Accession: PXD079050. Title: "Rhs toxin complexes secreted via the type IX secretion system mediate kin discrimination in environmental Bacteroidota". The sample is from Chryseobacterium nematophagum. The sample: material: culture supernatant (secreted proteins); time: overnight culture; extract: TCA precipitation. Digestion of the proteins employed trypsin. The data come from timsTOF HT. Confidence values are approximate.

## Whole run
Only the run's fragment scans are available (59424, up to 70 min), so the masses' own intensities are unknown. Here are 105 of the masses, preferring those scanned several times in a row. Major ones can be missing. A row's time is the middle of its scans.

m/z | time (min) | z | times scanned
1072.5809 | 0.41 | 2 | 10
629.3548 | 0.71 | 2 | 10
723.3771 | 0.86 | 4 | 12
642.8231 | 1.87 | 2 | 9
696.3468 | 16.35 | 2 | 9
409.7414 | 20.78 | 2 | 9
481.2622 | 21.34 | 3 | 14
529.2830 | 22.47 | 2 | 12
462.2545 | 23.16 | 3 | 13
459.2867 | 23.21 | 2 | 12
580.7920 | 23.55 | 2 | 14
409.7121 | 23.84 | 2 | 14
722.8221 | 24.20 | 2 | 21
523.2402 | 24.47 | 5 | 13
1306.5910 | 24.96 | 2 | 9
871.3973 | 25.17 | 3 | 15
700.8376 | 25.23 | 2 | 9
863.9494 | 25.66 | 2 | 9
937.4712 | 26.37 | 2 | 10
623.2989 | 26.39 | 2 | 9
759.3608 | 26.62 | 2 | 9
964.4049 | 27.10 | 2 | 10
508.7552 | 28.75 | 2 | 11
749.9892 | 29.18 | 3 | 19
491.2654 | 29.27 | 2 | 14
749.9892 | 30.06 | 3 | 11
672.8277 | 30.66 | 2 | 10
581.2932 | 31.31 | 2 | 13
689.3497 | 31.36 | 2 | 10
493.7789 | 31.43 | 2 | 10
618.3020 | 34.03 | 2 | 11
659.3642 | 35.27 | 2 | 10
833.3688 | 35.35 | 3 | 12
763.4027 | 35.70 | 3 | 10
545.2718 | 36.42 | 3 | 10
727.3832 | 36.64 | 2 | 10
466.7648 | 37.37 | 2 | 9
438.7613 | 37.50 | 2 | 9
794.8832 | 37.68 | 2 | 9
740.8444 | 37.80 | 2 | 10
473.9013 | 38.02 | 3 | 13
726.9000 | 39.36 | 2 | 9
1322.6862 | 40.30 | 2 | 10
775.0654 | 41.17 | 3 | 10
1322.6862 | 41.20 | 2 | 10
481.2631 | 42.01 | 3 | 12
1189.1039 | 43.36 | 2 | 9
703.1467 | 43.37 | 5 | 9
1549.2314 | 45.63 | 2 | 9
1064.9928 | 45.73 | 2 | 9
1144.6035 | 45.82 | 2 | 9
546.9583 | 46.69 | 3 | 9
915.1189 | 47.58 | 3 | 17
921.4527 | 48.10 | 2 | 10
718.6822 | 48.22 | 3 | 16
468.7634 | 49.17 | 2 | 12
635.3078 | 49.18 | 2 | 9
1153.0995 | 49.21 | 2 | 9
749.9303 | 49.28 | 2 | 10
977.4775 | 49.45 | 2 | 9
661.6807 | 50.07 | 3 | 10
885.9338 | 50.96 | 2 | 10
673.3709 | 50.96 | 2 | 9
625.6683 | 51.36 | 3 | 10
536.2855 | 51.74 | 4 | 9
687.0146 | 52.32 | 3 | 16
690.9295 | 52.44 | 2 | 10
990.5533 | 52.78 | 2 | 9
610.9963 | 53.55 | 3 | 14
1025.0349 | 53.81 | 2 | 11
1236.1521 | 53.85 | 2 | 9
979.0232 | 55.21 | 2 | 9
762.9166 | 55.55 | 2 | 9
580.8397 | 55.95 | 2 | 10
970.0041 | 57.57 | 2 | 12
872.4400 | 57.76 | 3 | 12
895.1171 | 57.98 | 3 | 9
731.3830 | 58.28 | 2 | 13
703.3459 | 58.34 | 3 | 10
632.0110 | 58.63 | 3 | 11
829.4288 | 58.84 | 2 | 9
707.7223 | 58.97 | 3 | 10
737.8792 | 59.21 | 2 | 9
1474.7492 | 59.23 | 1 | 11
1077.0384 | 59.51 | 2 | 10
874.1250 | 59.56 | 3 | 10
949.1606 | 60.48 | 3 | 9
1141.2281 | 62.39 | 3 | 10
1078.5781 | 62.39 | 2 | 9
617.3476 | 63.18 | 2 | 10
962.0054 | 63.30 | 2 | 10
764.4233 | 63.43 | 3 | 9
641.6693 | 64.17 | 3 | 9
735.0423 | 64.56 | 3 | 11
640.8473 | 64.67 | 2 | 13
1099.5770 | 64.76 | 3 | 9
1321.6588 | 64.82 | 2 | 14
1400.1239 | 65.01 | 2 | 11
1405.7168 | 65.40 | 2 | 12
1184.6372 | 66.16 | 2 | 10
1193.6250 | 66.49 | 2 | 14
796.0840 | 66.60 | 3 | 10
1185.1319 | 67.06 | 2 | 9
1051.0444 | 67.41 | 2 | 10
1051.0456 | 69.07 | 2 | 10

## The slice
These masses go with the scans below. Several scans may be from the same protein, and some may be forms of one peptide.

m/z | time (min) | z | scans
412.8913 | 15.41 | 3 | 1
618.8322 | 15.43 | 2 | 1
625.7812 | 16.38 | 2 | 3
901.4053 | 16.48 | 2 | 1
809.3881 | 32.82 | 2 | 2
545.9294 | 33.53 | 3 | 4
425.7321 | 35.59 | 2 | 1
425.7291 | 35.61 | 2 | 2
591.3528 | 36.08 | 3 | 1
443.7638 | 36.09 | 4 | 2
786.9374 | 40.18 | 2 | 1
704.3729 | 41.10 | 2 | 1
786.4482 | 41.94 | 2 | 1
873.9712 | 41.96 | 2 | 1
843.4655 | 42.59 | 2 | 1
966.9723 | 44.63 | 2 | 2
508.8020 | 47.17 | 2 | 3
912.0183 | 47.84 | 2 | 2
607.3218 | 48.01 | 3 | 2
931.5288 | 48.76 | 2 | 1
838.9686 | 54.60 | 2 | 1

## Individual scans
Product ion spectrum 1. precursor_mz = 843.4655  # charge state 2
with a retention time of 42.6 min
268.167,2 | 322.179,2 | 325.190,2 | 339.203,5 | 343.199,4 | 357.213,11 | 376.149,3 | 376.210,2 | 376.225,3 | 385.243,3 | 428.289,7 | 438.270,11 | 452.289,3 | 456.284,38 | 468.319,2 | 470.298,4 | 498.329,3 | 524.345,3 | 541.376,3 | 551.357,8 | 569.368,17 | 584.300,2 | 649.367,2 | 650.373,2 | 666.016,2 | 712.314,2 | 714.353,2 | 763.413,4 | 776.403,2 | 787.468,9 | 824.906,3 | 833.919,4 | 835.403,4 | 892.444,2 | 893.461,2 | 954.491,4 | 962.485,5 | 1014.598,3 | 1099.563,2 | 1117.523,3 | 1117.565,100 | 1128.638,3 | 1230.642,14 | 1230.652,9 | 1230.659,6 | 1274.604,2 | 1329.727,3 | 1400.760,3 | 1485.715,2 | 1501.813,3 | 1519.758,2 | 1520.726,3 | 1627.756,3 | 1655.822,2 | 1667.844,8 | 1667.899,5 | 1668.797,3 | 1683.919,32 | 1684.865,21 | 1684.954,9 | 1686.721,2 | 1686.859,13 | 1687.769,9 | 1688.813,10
Peak assignments: y5 = 649.367, y6 = 763.413, y7 = 892.444, y9 = 1117.565, y10 = 1230.652, y11 = 1329.727, y12 = 1400.760, y13 = 1501.813, b4 = 357.213, b5 = 456.284, b6 = 569.368, y9-18 = 1099.563, b3-18 = 268.167, b4-18 = 339.203, b5-18 = 438.270, b6-18 = 551.357, a5 = 428.289, a6 = 541.376, internal-LTAV = 385.243
Match: ALTAVIPQENPYTIR [firm, 99%]
Source protein: Polyribonucleotide nucleotidyltransferase (pnp, A0A3M7LB78)

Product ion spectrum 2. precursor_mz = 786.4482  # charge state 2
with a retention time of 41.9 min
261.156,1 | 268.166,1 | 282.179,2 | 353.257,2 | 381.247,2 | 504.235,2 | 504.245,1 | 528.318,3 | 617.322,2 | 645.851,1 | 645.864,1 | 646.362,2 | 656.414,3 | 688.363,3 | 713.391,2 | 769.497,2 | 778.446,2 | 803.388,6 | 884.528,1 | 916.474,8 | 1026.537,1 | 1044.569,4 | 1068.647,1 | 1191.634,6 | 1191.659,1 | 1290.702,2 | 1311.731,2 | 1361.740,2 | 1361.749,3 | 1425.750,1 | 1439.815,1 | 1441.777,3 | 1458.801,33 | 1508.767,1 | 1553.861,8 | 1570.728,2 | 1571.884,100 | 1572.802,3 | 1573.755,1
Peak assignments: y2 = 261.156, y4 = 504.245, y5 = 617.322, y6 = 688.363, y7 = 803.388, y8 = 916.474, y9 = 1044.569, y10 = 1191.634, y11 = 1290.702, y11^2 = 645.851, y12 = 1361.740, y13 = 1458.801, b3 = 282.179, b4 = 381.247, b5 = 528.318, b6 = 656.414, b7 = 769.497, b8 = 884.528, b10 = 1068.647, b12 = 1311.731, b13^2 = 713.391, y13-17 = 1441.777, a4 = 353.257, precursor = 1571.884, internal-PAV = 268.166
Match: IPAVFKIDALNENK [firm, 99%]
Source protein: Beta-lactoglobulin (LGB, P02754, Bos taurus), a common contaminant

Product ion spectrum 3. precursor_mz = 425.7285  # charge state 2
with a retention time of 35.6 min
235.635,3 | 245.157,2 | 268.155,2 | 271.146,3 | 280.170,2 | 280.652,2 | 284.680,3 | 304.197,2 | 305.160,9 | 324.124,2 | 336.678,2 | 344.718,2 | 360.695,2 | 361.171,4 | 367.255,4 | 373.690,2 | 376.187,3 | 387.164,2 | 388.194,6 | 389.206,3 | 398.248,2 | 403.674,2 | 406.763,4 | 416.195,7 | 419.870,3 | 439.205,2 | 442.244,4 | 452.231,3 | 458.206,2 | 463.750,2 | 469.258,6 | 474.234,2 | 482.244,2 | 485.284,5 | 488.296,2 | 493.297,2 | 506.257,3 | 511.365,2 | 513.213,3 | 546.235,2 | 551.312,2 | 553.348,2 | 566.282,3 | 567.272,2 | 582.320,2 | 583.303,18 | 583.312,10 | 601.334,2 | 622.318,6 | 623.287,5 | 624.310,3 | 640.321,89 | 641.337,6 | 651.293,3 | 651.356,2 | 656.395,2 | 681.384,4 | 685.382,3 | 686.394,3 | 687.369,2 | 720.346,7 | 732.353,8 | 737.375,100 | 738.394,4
Peak assignments: y3 = 469.258, y4 = 583.303, y5 = 640.321, y6 = 737.375, y2-17 = 305.160, y3-17 = 452.231, y4-17 = 566.282, y5-17 = 623.287, y6-17 = 720.346, internal-PGNF = 416.195
Match: IPGNFFR [good, 90%]
Source protein: Polyribonucleotide nucleotidyltransferase (pnp, A0A3M7LB78)

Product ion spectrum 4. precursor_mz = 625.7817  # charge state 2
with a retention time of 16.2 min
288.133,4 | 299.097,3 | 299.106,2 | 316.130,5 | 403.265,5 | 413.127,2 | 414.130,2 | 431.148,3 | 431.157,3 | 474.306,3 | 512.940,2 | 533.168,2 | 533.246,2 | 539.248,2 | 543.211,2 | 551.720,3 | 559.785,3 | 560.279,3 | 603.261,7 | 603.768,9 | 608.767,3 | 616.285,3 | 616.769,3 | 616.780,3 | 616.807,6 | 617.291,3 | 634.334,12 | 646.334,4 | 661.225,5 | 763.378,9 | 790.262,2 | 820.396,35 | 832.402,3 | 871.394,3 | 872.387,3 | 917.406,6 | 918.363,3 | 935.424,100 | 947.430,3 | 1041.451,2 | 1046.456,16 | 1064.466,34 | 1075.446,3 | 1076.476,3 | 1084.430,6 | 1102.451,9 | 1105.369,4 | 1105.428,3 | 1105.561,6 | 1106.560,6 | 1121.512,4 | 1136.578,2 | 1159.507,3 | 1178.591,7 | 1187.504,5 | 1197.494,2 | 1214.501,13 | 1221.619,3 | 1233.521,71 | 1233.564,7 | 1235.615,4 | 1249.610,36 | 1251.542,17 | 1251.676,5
Peak assignments: y3 = 403.265, y4 = 474.306, y5 = 634.334, y6 = 763.378, y7 = 820.396, y8 = 935.424, y9 = 1064.466, b2 = 316.130, b3 = 431.157, y8-18 = 917.406, y9-18 = 1046.456, b3-17 = 414.130, a2 = 288.133, precursor-18^2 = 616.769
Match: WEN[Deamidated]GEC[Carbamidomethyl]AQKK [firm, 99%]
Source protein: Beta-lactoglobulin (LGB, P02754, Bos taurus), a common contaminant

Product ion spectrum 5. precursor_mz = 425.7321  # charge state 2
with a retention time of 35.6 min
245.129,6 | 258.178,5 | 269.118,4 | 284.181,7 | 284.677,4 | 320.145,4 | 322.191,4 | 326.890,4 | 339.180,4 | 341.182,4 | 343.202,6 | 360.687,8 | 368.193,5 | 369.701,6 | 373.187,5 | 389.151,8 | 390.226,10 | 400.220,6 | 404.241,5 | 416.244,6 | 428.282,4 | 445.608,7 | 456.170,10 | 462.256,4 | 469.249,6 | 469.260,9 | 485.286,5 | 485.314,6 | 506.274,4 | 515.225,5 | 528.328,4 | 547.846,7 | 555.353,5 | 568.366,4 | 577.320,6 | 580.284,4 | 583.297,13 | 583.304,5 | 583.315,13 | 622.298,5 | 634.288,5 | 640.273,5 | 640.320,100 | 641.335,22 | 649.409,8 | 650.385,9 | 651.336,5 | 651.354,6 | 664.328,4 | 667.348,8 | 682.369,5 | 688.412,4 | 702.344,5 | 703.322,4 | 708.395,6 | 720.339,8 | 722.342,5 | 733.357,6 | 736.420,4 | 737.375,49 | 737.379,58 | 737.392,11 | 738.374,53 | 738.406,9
Same precursor as scan 3 and at about the same time. Shared peaks include that scan's y3, y4, y5 and y6.
Peak assignments: y2 = 322.191, y3 = 469.260, y4 = 583.297, y5 = 640.320, y6 = 737.375, y6-17 = 720.339
Match: IPGNFFR [firm, 98%]
Source protein: Polyribonucleotide nucleotidyltransferase (pnp, A0A3M7LB78)

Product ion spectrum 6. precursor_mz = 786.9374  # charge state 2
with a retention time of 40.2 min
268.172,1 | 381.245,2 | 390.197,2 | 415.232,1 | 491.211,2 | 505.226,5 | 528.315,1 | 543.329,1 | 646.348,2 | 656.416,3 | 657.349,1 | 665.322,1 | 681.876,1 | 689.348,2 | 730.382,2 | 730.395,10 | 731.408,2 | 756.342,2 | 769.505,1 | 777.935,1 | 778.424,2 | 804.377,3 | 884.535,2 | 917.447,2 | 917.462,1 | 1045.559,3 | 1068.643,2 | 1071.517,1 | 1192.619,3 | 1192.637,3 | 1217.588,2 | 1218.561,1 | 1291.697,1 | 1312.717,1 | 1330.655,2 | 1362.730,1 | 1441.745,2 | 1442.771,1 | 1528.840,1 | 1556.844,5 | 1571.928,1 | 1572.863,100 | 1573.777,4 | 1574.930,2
Relative to scan 2, this peptide measures about 0.98 Da heavier. Recurring here: scan 2's b4, b5, b6, b7, b8 and b10. Shifted by that mass: that scan's b12 to 1312.717, y4 to 505.226, y6 to 689.348, y7 to 804.377, y8 to 917.462.
Peak assignments: y3 = 390.197, y4 = 505.226, y6 = 689.348, y7 = 804.377, y8 = 917.462, y9 = 1045.559, y10 = 1192.619, y11 = 1291.697, y11^2 = 646.348, y12 = 1362.730, y12^2 = 681.876, y13^2 = 730.395, b4 = 381.245, b5 = 528.315, b6 = 656.416, b7 = 769.505, b8 = 884.535, b10 = 1068.643, b12 = 1312.717, y13-18 = 1441.745, y13-17 = 1442.771, precursor-18^2 = 777.935, precursor-17^2 = 778.424, precursor = 1572.863, internal-PAVF = 415.232, internal-PAVFK = 543.329
Match: IPAVFKIDALN[Deamidated]ENK [firm, 98%]
Source protein: Beta-lactoglobulin (LGB, P02754, Bos taurus), a common contaminant

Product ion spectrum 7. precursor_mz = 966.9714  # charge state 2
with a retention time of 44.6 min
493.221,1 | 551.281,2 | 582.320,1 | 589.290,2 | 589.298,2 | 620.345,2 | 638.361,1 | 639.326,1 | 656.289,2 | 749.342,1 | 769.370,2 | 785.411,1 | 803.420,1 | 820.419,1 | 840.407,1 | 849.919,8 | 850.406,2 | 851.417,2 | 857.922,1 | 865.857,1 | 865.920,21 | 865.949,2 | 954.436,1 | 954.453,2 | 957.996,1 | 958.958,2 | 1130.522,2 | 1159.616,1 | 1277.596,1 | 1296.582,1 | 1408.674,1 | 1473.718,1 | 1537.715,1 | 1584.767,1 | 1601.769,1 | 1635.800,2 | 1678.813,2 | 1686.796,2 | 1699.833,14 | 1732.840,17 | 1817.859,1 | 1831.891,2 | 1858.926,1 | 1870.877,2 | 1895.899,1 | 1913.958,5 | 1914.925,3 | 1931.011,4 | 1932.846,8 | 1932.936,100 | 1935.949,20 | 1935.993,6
Peak assignments: y3 = 493.221, y4 = 656.289, y5 = 769.370, y6 = 840.407, y7 = 954.453, y12 = 1601.769, y13^2 = 849.919, b5 = 589.298, b11^2 = 639.326, y12-17 = 1584.767, precursor = 1932.936
Match: SFPKENLYNALYWC[Carbamidomethyl]K [good, 90%]
Source protein: STAS/SEC14 domain-containing protein (D1631_14490, A0A3M7THL3)

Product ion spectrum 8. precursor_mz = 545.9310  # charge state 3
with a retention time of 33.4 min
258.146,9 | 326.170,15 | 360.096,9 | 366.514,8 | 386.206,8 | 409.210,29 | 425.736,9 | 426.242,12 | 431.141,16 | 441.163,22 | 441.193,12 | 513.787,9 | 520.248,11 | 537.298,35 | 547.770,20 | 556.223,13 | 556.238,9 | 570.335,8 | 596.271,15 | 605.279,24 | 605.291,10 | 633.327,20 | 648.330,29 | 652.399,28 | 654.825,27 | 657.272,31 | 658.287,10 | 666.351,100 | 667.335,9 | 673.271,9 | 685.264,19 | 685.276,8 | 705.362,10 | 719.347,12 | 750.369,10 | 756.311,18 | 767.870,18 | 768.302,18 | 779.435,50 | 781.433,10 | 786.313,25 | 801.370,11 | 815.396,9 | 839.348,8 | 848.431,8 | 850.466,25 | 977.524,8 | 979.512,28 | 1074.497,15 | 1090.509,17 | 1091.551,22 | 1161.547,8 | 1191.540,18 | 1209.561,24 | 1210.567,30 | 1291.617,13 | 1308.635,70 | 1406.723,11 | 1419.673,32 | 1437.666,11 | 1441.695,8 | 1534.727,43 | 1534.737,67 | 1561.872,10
Peak assignments: y3 = 409.210, y4 = 537.298, y5 = 666.351, y6 = 779.435, y7 = 850.466, y7^2 = 425.736, y8 = 979.512, y9^2 = 547.770, y10 = 1209.561, y10^2 = 605.291, y11 = 1308.635, y11^2 = 654.825, y12 = 1437.666, y12^2 = 719.347, y13 = 1534.727, y13^2 = 767.870, b6 = 657.272, b7 = 786.313, y5-18 = 648.330, y10-18 = 1191.540, y10-18^2 = 596.271, y11-17 = 1291.617, y12-18 = 1419.673, b7-18 = 768.302, b8-18 = 839.348, b11-17 = 1210.567, internal-EK = 258.146, internal-PEV = 326.170, internal-DDEA = 431.141, internal-PEVDD = 556.223, internal-PEVDDE = 685.264
Match: TPEVDDEALEKFDK [firm, 99%]
Source protein: Beta-lactoglobulin (LGB, P02754, Bos taurus), a common contaminant

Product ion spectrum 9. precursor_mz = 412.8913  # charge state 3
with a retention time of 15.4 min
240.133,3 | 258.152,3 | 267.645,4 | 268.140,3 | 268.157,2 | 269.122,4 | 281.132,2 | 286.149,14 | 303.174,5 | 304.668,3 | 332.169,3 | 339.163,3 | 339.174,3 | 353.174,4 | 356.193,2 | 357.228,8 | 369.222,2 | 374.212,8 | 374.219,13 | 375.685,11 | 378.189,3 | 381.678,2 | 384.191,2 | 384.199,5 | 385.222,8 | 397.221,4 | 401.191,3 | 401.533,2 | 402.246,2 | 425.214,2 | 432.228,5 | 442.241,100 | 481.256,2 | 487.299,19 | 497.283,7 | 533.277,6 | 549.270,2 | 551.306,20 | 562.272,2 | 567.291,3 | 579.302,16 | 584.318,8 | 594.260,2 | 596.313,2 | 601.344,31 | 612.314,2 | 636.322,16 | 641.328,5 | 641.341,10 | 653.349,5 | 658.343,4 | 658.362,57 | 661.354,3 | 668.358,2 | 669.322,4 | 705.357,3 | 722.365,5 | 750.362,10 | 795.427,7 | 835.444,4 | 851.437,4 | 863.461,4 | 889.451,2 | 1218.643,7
Peak assignments: y2 = 303.174, y3 = 374.212, y4 = 487.299, y5 = 601.344, y6 = 658.362, y7 = 795.427, b2 = 286.149, b3 = 385.222, b4 = 442.241, b5 = 579.302, b6 = 636.322, b7 = 750.362, b7^2 = 375.685, b8 = 863.461, b8^2 = 432.228, y5-17 = 584.318, y6-17 = 641.341, b2-18 = 268.140, b2-17 = 269.122, b4-17 = 425.214, b5-17 = 562.272, a2 = 258.152, a3 = 357.228, a5 = 551.306, a7 = 722.365, internal-GNLA = 356.193
Match: REVGHGNLAQR [firm, 99%]
Source protein: Polyribonucleotide nucleotidyltransferase (pnp, A0A3M7LB78)

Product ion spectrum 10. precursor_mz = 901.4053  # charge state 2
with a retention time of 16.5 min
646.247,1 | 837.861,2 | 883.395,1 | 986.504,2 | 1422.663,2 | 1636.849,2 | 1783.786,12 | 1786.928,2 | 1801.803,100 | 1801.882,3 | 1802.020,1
Peak assignments: y11 = 1422.663, b5 = 646.247, precursor = 1801.803
Match: EYSHEEHDEEIRTK [tentative, 60%]
Source protein: Polyribonucleotide nucleotidyltransferase (pnp, A0A3M7LB78), if the peptide is right

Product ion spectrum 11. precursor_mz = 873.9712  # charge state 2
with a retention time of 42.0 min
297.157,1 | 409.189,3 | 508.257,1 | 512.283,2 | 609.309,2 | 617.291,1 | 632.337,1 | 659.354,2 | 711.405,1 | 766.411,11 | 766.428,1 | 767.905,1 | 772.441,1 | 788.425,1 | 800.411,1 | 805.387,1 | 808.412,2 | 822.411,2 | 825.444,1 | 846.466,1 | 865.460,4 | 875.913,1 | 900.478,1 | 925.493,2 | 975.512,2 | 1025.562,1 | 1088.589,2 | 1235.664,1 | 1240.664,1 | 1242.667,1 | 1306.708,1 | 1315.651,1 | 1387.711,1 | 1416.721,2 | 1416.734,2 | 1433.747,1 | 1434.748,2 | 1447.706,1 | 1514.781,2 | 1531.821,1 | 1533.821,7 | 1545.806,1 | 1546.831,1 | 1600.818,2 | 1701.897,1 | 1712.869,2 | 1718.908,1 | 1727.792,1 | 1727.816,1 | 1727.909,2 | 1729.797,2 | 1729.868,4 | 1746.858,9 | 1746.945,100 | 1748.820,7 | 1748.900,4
Peak assignments: y6 = 632.337, y8 = 846.466, y9 = 975.512, y10 = 1088.589, y11 = 1235.664, y12 = 1306.708, y13 = 1434.748, y14 = 1531.821, y14^2 = 766.411, b5 = 512.283, b6 = 659.354, b7 = 772.441, y13-18 = 1416.734, y14-17 = 1514.781, precursor-17^2 = 865.460, precursor = 1746.945
Match: SKPQAFIETITLADGR [firm, 99%]
Source protein: Polyribonucleotide nucleotidyltransferase (pnp, A0A3M7LB78)

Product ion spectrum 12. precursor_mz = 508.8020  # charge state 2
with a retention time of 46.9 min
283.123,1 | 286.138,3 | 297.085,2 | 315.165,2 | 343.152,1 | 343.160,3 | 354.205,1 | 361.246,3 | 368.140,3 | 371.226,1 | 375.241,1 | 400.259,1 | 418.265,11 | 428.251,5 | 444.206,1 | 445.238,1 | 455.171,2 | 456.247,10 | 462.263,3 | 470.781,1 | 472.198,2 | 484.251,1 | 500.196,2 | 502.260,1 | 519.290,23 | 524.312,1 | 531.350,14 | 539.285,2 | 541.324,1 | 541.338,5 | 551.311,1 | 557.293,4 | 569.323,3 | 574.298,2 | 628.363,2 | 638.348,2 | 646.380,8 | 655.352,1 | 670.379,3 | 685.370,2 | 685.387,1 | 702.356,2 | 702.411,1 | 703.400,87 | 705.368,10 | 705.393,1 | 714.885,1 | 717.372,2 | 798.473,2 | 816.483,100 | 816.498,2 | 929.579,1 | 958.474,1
Peak assignments: y4 = 418.265, y5 = 531.350, y6 = 646.380, b3 = 371.226, b6 = 670.379, y4-18 = 400.259, y6-18 = 628.363, b3-17 = 354.205
Match: EKIN[Deamidated]LAVTK [tentative, 50%]
Source protein: Polyribonucleotide nucleotidyltransferase (pnp, A0A3M7LB78), if the peptide is right

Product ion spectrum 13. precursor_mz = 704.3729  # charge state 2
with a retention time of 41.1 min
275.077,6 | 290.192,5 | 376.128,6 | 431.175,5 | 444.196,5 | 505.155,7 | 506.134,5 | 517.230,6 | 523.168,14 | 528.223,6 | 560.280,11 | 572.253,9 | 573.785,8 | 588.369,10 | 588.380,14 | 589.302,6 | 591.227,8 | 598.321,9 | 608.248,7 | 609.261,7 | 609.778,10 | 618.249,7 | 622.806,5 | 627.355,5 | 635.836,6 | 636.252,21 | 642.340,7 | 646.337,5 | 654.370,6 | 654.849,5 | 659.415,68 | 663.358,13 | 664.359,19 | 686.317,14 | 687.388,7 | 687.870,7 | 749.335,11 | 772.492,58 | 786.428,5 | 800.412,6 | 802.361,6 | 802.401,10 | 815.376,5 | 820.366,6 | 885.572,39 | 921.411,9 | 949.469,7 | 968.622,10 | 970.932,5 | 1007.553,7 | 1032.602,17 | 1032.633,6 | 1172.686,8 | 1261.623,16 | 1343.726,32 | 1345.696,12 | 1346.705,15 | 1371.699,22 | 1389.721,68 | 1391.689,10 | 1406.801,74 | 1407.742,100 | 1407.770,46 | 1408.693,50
Peak assignments: y6 = 588.369, y7 = 659.415, y8 = 772.492, y9 = 885.572, y10 = 1032.602, b3 = 275.077, b4 = 376.128, b5 = 523.168, b6 = 636.252, b7 = 749.335, b8 = 820.366, b9 = 921.411, b13 = 1261.623, y12-18 = 1172.686, b5-18 = 505.155, b8-18 = 802.361, a6 = 608.248
Match: C[Carbamidomethyl]GGTM[Oxidation]LLATVVAAK [firm, 99%]
Source protein: Polyribonucleotide nucleotidyltransferase (pnp, A0A3M7LB78)

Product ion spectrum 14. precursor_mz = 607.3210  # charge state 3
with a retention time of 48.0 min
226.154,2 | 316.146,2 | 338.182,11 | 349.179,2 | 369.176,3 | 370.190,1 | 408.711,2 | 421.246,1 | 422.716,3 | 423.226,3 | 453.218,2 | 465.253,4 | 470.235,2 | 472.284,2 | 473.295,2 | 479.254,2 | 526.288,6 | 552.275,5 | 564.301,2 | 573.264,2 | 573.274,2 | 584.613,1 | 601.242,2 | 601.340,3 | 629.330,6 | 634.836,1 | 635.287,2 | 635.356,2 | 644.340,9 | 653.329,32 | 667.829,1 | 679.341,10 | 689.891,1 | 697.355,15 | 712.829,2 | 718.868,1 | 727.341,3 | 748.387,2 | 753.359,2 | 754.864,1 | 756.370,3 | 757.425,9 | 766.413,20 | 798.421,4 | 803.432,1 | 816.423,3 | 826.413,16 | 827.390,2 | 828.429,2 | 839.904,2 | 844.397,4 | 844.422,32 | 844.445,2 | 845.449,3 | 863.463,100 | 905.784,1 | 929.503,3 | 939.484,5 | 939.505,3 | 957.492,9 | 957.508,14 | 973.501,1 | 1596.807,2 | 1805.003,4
Peak assignments: y2 = 338.182, y3 = 453.218, y4 = 552.275, y5 = 653.329, y6 = 766.413, y7 = 863.463, b7 = 697.355, b7^2 = 349.179, b8 = 844.422, b8^2 = 422.716, b9 = 957.508, b9^2 = 479.254, b12^2 = 634.836, y6-18 = 748.387, y7-18 = 845.449, y7-18^2 = 423.226, b5-18 = 465.253, b7-18 = 679.341, b8-18 = 826.413, b8-17 = 827.390, b9-18 = 939.484, a8 = 816.423, internal-KP = 226.154, internal-PGVD = 369.176, internal-PLTVD = 526.288, internal-PGVDFL = 629.330
Match: EAKPGVDFLPLTVDYR [firm, 99%]
Source protein: Polyribonucleotide nucleotidyltransferase (pnp, A0A3M7LB78)

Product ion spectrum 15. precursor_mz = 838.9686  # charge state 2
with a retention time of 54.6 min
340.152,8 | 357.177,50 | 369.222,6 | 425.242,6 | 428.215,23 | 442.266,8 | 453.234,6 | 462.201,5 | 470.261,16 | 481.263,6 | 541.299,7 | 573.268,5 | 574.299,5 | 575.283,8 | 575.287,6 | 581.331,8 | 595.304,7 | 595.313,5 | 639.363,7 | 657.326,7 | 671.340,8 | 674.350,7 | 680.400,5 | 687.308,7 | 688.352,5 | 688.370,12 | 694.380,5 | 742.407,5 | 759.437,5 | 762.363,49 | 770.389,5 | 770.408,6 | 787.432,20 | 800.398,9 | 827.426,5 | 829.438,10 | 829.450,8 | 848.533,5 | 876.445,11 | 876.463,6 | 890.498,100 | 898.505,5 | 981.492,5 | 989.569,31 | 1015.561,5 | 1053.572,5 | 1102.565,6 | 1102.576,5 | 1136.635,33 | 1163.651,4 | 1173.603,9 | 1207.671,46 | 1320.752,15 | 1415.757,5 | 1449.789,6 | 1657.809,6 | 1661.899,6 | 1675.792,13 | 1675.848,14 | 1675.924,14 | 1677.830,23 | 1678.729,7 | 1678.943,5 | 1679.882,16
Peak assignments: y5 = 595.313, y6 = 694.380, y8 = 890.498, y9 = 989.569, y10 = 1136.635, y11 = 1207.671, y12 = 1320.752, y13 = 1449.789, b3 = 357.177, b4 = 470.261, b5 = 541.299, b6 = 688.370, b7 = 787.432, b3-17 = 340.152, b4-17 = 453.234, b6-17 = 671.340, b7-17 = 770.408, a4 = 442.266, a7 = 759.437, internal-NEIA = 428.215, internal-PVVGEV = 581.331
Match: INEIAFVPVVGEVYK [firm, 99%]
Source protein: Polyribonucleotide nucleotidyltransferase (pnp, A0A3M7LB78)

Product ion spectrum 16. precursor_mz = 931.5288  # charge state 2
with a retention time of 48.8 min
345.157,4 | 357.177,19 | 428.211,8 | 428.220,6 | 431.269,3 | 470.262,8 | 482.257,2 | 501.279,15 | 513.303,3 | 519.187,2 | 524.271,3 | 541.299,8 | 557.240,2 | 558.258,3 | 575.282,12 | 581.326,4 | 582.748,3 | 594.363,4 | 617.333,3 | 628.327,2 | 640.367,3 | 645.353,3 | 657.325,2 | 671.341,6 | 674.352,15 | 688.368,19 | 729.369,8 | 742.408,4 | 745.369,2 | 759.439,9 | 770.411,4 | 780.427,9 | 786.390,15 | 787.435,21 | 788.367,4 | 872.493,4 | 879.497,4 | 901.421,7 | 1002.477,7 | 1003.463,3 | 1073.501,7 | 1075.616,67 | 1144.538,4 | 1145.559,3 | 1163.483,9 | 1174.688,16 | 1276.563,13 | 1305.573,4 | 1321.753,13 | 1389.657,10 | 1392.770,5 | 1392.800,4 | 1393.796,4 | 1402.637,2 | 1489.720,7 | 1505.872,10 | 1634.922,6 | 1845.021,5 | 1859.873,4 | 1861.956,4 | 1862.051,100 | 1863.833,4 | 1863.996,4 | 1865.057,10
Against scan 15, the neutral mass is about 185.12 Da heavier. The peaks in common include that scan's b3, b4, b5, b6 and b7. Moved by the same mass: scan 15's y5 to 780.427 (y7 here), y6 to 879.497 (y8 here), y8 to 1075.616 (y10 here), y9 to 1174.688 (y11 here), y10 to 1321.753 (y12 here).
Peak assignments: y5 = 594.363, y7 = 780.427, y8 = 879.497, y10 = 1075.616, y11 = 1174.688, y12 = 1321.753, y13 = 1392.800, y14 = 1505.872, y15 = 1634.922, b3 = 357.177, b4 = 470.262, b5 = 541.299, b6 = 688.368, b7 = 787.435, b5-17 = 524.271, b6-17 = 671.341, b7-17 = 770.411, a5 = 513.303, a7 = 759.439, precursor = 1862.051, internal-IAFV = 431.269, internal-PVVGEV = 581.326, y13 M+1 = 1393.796
Match: INEIAFVPVVGEVYKGK [firm, 99%]
Source protein: Polyribonucleotide nucleotidyltransferase (pnp, A0A3M7LB78)
Looks chimeric with: NMVTGAAQM[Oxidation]DGAILVC[Carbamidomethyl]AATDGPMPQTR (3+, m/z 931.43): b3 = 345.157, y4 = 501.279, y6 = 729.369, y7 = 786.390, y8 = 901.421, y10 = 1073.501, y11 = 1144.538, b12 = 1163.483, b13 = 1276.563, b14 = 1389.657

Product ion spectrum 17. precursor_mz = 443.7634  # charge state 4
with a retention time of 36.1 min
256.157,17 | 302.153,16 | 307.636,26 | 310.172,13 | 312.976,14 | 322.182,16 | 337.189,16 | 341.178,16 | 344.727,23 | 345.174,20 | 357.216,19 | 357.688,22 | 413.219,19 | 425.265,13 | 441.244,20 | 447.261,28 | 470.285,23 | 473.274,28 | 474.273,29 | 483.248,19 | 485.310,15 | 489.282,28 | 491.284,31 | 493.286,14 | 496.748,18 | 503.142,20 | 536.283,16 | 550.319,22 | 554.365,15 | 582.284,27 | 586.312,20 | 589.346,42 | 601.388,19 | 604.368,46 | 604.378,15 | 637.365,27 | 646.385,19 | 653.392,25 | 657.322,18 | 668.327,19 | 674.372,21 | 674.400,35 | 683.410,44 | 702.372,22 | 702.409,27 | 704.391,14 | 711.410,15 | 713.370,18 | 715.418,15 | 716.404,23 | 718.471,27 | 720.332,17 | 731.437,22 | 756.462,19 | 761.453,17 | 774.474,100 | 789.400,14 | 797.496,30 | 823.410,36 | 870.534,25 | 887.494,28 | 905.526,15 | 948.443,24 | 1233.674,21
Peak assignments: y4 = 491.284, y5 = 604.368, y7 = 774.474, b7 = 683.410, y4-18 = 473.274, y7-18 = 756.462, b9-18^2 = 425.265, internal-MGL = 302.153, internal-VSGI = 357.216
Match: ITKPVSGIAMGLITDKK [good, 90%]
Source protein: Polyribonucleotide nucleotidyltransferase (pnp, A0A3M7LB78)

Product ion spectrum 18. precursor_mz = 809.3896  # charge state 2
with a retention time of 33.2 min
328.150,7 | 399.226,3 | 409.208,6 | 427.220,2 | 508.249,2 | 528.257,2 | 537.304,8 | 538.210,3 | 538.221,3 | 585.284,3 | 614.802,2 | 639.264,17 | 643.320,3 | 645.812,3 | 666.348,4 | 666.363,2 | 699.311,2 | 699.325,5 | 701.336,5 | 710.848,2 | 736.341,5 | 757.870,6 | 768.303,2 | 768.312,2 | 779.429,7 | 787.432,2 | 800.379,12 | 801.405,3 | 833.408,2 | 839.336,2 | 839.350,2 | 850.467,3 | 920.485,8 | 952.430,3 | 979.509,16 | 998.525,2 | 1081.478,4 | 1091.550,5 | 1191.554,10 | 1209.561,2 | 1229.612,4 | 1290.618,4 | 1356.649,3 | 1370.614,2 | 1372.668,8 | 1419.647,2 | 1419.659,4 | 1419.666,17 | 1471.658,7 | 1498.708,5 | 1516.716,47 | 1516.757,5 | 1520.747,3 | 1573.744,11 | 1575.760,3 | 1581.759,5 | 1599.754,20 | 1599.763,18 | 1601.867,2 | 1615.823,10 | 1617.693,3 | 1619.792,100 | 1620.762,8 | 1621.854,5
Peak assignments: y3 = 409.208, y4 = 537.304, y5 = 666.348, y6 = 779.429, y7 = 850.467, y8 = 979.509, y10 = 1191.554, y11 = 1290.618, y11^2 = 645.812, y12 = 1419.666, y13 = 1516.716, b3 = 328.150, b4 = 427.220, b6 = 639.264, b7 = 768.303, b8 = 839.336, b9 = 952.430, b10 = 1081.478, b11 = 1209.561, b12 = 1356.649, b13 = 1471.658, b13^2 = 736.341, y12-18^2 = 701.336, y13-18 = 1498.708, a4 = 399.226, precursor-18^2 = 800.379
Match: TPEVD[Dehydrated]DEALEKFDK [tentative, 45%] / TPEVDD[Dehydrated]EALEKFDK [tentative, 45%]
Source protein: Beta-lactoglobulin (LGB, P02754, Bos taurus), a common contaminant

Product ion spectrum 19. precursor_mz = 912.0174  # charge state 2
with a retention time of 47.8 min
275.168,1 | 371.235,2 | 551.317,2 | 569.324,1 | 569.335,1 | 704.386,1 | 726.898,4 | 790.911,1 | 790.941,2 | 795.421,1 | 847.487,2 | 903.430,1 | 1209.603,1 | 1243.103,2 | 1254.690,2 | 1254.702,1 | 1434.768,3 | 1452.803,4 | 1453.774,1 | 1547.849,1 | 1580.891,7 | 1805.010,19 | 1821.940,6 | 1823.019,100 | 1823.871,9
Peak assignments: y2 = 275.168, y11 = 1254.690, y13 = 1452.803, y13^2 = 726.898, y14 = 1580.891, y14^2 = 790.941, y15^2 = 847.487, b3 = 371.235, b5 = 569.335, b7 = 795.421, b11 = 1209.603, y13-18 = 1434.768, b5-18 = 551.317, precursor = 1823.019
Match: ELKPTPEGDLEILLQK [good, 90%]
Source protein: Beta-lactoglobulin (LGB, P02754, Bos taurus), a common contaminant

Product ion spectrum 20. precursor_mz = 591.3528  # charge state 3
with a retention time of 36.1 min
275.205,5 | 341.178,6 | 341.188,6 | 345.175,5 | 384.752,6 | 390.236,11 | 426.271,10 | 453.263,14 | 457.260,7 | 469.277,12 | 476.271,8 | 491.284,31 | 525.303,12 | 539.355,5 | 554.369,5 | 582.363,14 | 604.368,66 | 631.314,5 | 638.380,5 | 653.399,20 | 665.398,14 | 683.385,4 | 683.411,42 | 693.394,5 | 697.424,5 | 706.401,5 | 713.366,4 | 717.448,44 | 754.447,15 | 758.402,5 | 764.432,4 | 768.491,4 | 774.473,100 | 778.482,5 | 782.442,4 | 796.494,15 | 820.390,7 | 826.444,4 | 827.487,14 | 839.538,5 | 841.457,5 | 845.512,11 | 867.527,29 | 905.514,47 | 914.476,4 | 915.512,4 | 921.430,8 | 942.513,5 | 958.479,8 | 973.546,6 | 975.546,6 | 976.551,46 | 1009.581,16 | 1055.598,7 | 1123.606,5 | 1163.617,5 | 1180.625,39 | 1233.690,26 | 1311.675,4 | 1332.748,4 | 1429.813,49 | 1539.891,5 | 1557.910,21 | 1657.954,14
The same neutral mass as scan 17, at another charge and at about the same time. Recurring here: that scan's b7, y4, y5 and y7.
Peak assignments: y2 = 275.205, y3 = 390.236, y4 = 491.284, y5 = 604.368, y6 = 717.448, y7 = 774.473, y8 = 905.514, y8^2 = 453.263, y9 = 976.551, y12 = 1233.690, y13 = 1332.748, y14 = 1429.813, y15 = 1557.910, b5 = 539.355, b7 = 683.411, b8 = 796.494, b9 = 867.527, b11 = 1055.598, y14-18^2 = 706.401, y15-18 = 1539.891, b7-18 = 665.398, b8-18 = 778.482, a9 = 839.538, internal-TDK = 345.175, internal-TKPV = 426.271, internal-PVSGIA = 525.303
Match: ITKPVSGIAMGLITDKK [firm, 99%]
Source protein: Polyribonucleotide nucleotidyltransferase (pnp, A0A3M7LB78)

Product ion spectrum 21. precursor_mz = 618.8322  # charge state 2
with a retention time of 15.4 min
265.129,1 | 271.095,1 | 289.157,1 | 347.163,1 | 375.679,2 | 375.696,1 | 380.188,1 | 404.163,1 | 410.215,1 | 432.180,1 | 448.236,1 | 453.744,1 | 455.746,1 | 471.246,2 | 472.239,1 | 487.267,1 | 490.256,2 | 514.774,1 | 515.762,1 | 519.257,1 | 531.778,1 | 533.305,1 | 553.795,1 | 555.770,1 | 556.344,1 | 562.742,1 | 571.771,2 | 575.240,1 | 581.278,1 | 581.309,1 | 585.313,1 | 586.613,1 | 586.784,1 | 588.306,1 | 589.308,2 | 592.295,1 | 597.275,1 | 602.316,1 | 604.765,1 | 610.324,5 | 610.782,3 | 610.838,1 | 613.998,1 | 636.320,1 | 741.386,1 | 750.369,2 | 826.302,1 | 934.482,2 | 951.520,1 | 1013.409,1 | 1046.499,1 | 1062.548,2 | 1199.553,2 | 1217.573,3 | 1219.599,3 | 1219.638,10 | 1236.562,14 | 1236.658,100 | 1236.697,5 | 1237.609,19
Same neutral mass as scan 9, at another charge and at about the same time. The peaks in common include that scan's b6, b7 and b7^2.
Peak assignments: y9 = 951.520, b6 = 636.320, b7 = 750.369, b7^2 = 375.679, b9 = 934.482, b10 = 1062.548, b10^2 = 531.778, precursor-17^2 = 610.324, precursor = 1236.658
Match: REVGHGNLAQR [good, 90%]
Source protein: Polyribonucleotide nucleotidyltransferase (pnp, A0A3M7LB78)

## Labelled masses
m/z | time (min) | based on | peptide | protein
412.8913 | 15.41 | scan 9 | REVGHGNLAQR | pnp
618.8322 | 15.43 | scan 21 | REVGHGNLAQR | pnp
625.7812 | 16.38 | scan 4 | WEN[Deamidated]GEC[Carbamidomethyl]AQKK | LGB of Bos taurus, a contaminant
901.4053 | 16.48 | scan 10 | EYSHEEHDEEIRTK (uncertain) | pnp, if the peptide is right
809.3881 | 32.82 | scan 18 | TPEVD[Dehydrated]DEALEKFDK (site uncertain) | LGB of Bos taurus, a contaminant
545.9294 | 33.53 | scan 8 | TPEVDDEALEKFDK | LGB of Bos taurus, a contaminant
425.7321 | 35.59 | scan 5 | IPGNFFR | pnp
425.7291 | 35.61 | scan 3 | IPGNFFR | pnp
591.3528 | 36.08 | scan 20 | ITKPVSGIAMGLITDKK | pnp
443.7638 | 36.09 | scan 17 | ITKPVSGIAMGLITDKK | pnp
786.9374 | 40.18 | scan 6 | IPAVFKIDALN[Deamidated]ENK | LGB of Bos taurus, a contaminant
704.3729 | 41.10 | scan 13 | C[Carbamidomethyl]GGTM[Oxidation]LLATVVAAK | pnp
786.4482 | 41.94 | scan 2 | IPAVFKIDALNENK | LGB of Bos taurus, a contaminant
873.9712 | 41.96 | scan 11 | SKPQAFIETITLADGR | pnp
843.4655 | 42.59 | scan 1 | ALTAVIPQENPYTIR | pnp
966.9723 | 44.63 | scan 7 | SFPKENLYNALYWC[Carbamidomethyl]K | STAS/SEC14 domain-containing protein (A0A3M7THL3)
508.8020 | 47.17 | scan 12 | EKIN[Deamidated]LAVTK (uncertain) | pnp, if the peptide is right
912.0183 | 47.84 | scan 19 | ELKPTPEGDLEILLQK | LGB of Bos taurus, a contaminant
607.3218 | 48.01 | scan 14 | EAKPGVDFLPLTVDYR | pnp
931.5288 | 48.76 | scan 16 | INEIAFVPVVGEVYKGK | pnp
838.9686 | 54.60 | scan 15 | INEIAFVPVVGEVYK | pnp

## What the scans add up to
- Scans 1, 3, 5, 9, 11, 13, 14, 15, 16, 17, 20 and 21: 9 peptides of Polyribonucleotide nucleotidyltransferase (pnp, A0A3M7LB78). These scans cover residues 2-17, 38-67, 76-82, 407-432, 463-479 and 623-639 of its 735 residues. Scans 10 and 12 may belong here too.
- Scans 2, 4, 6, 8, 18 and 19: 4 peptides of Beta-lactoglobulin (LGB, P02754, Bos taurus), a common contaminant. These scans cover residues 61-86, 94-107 and 141-154 of its 178 residues.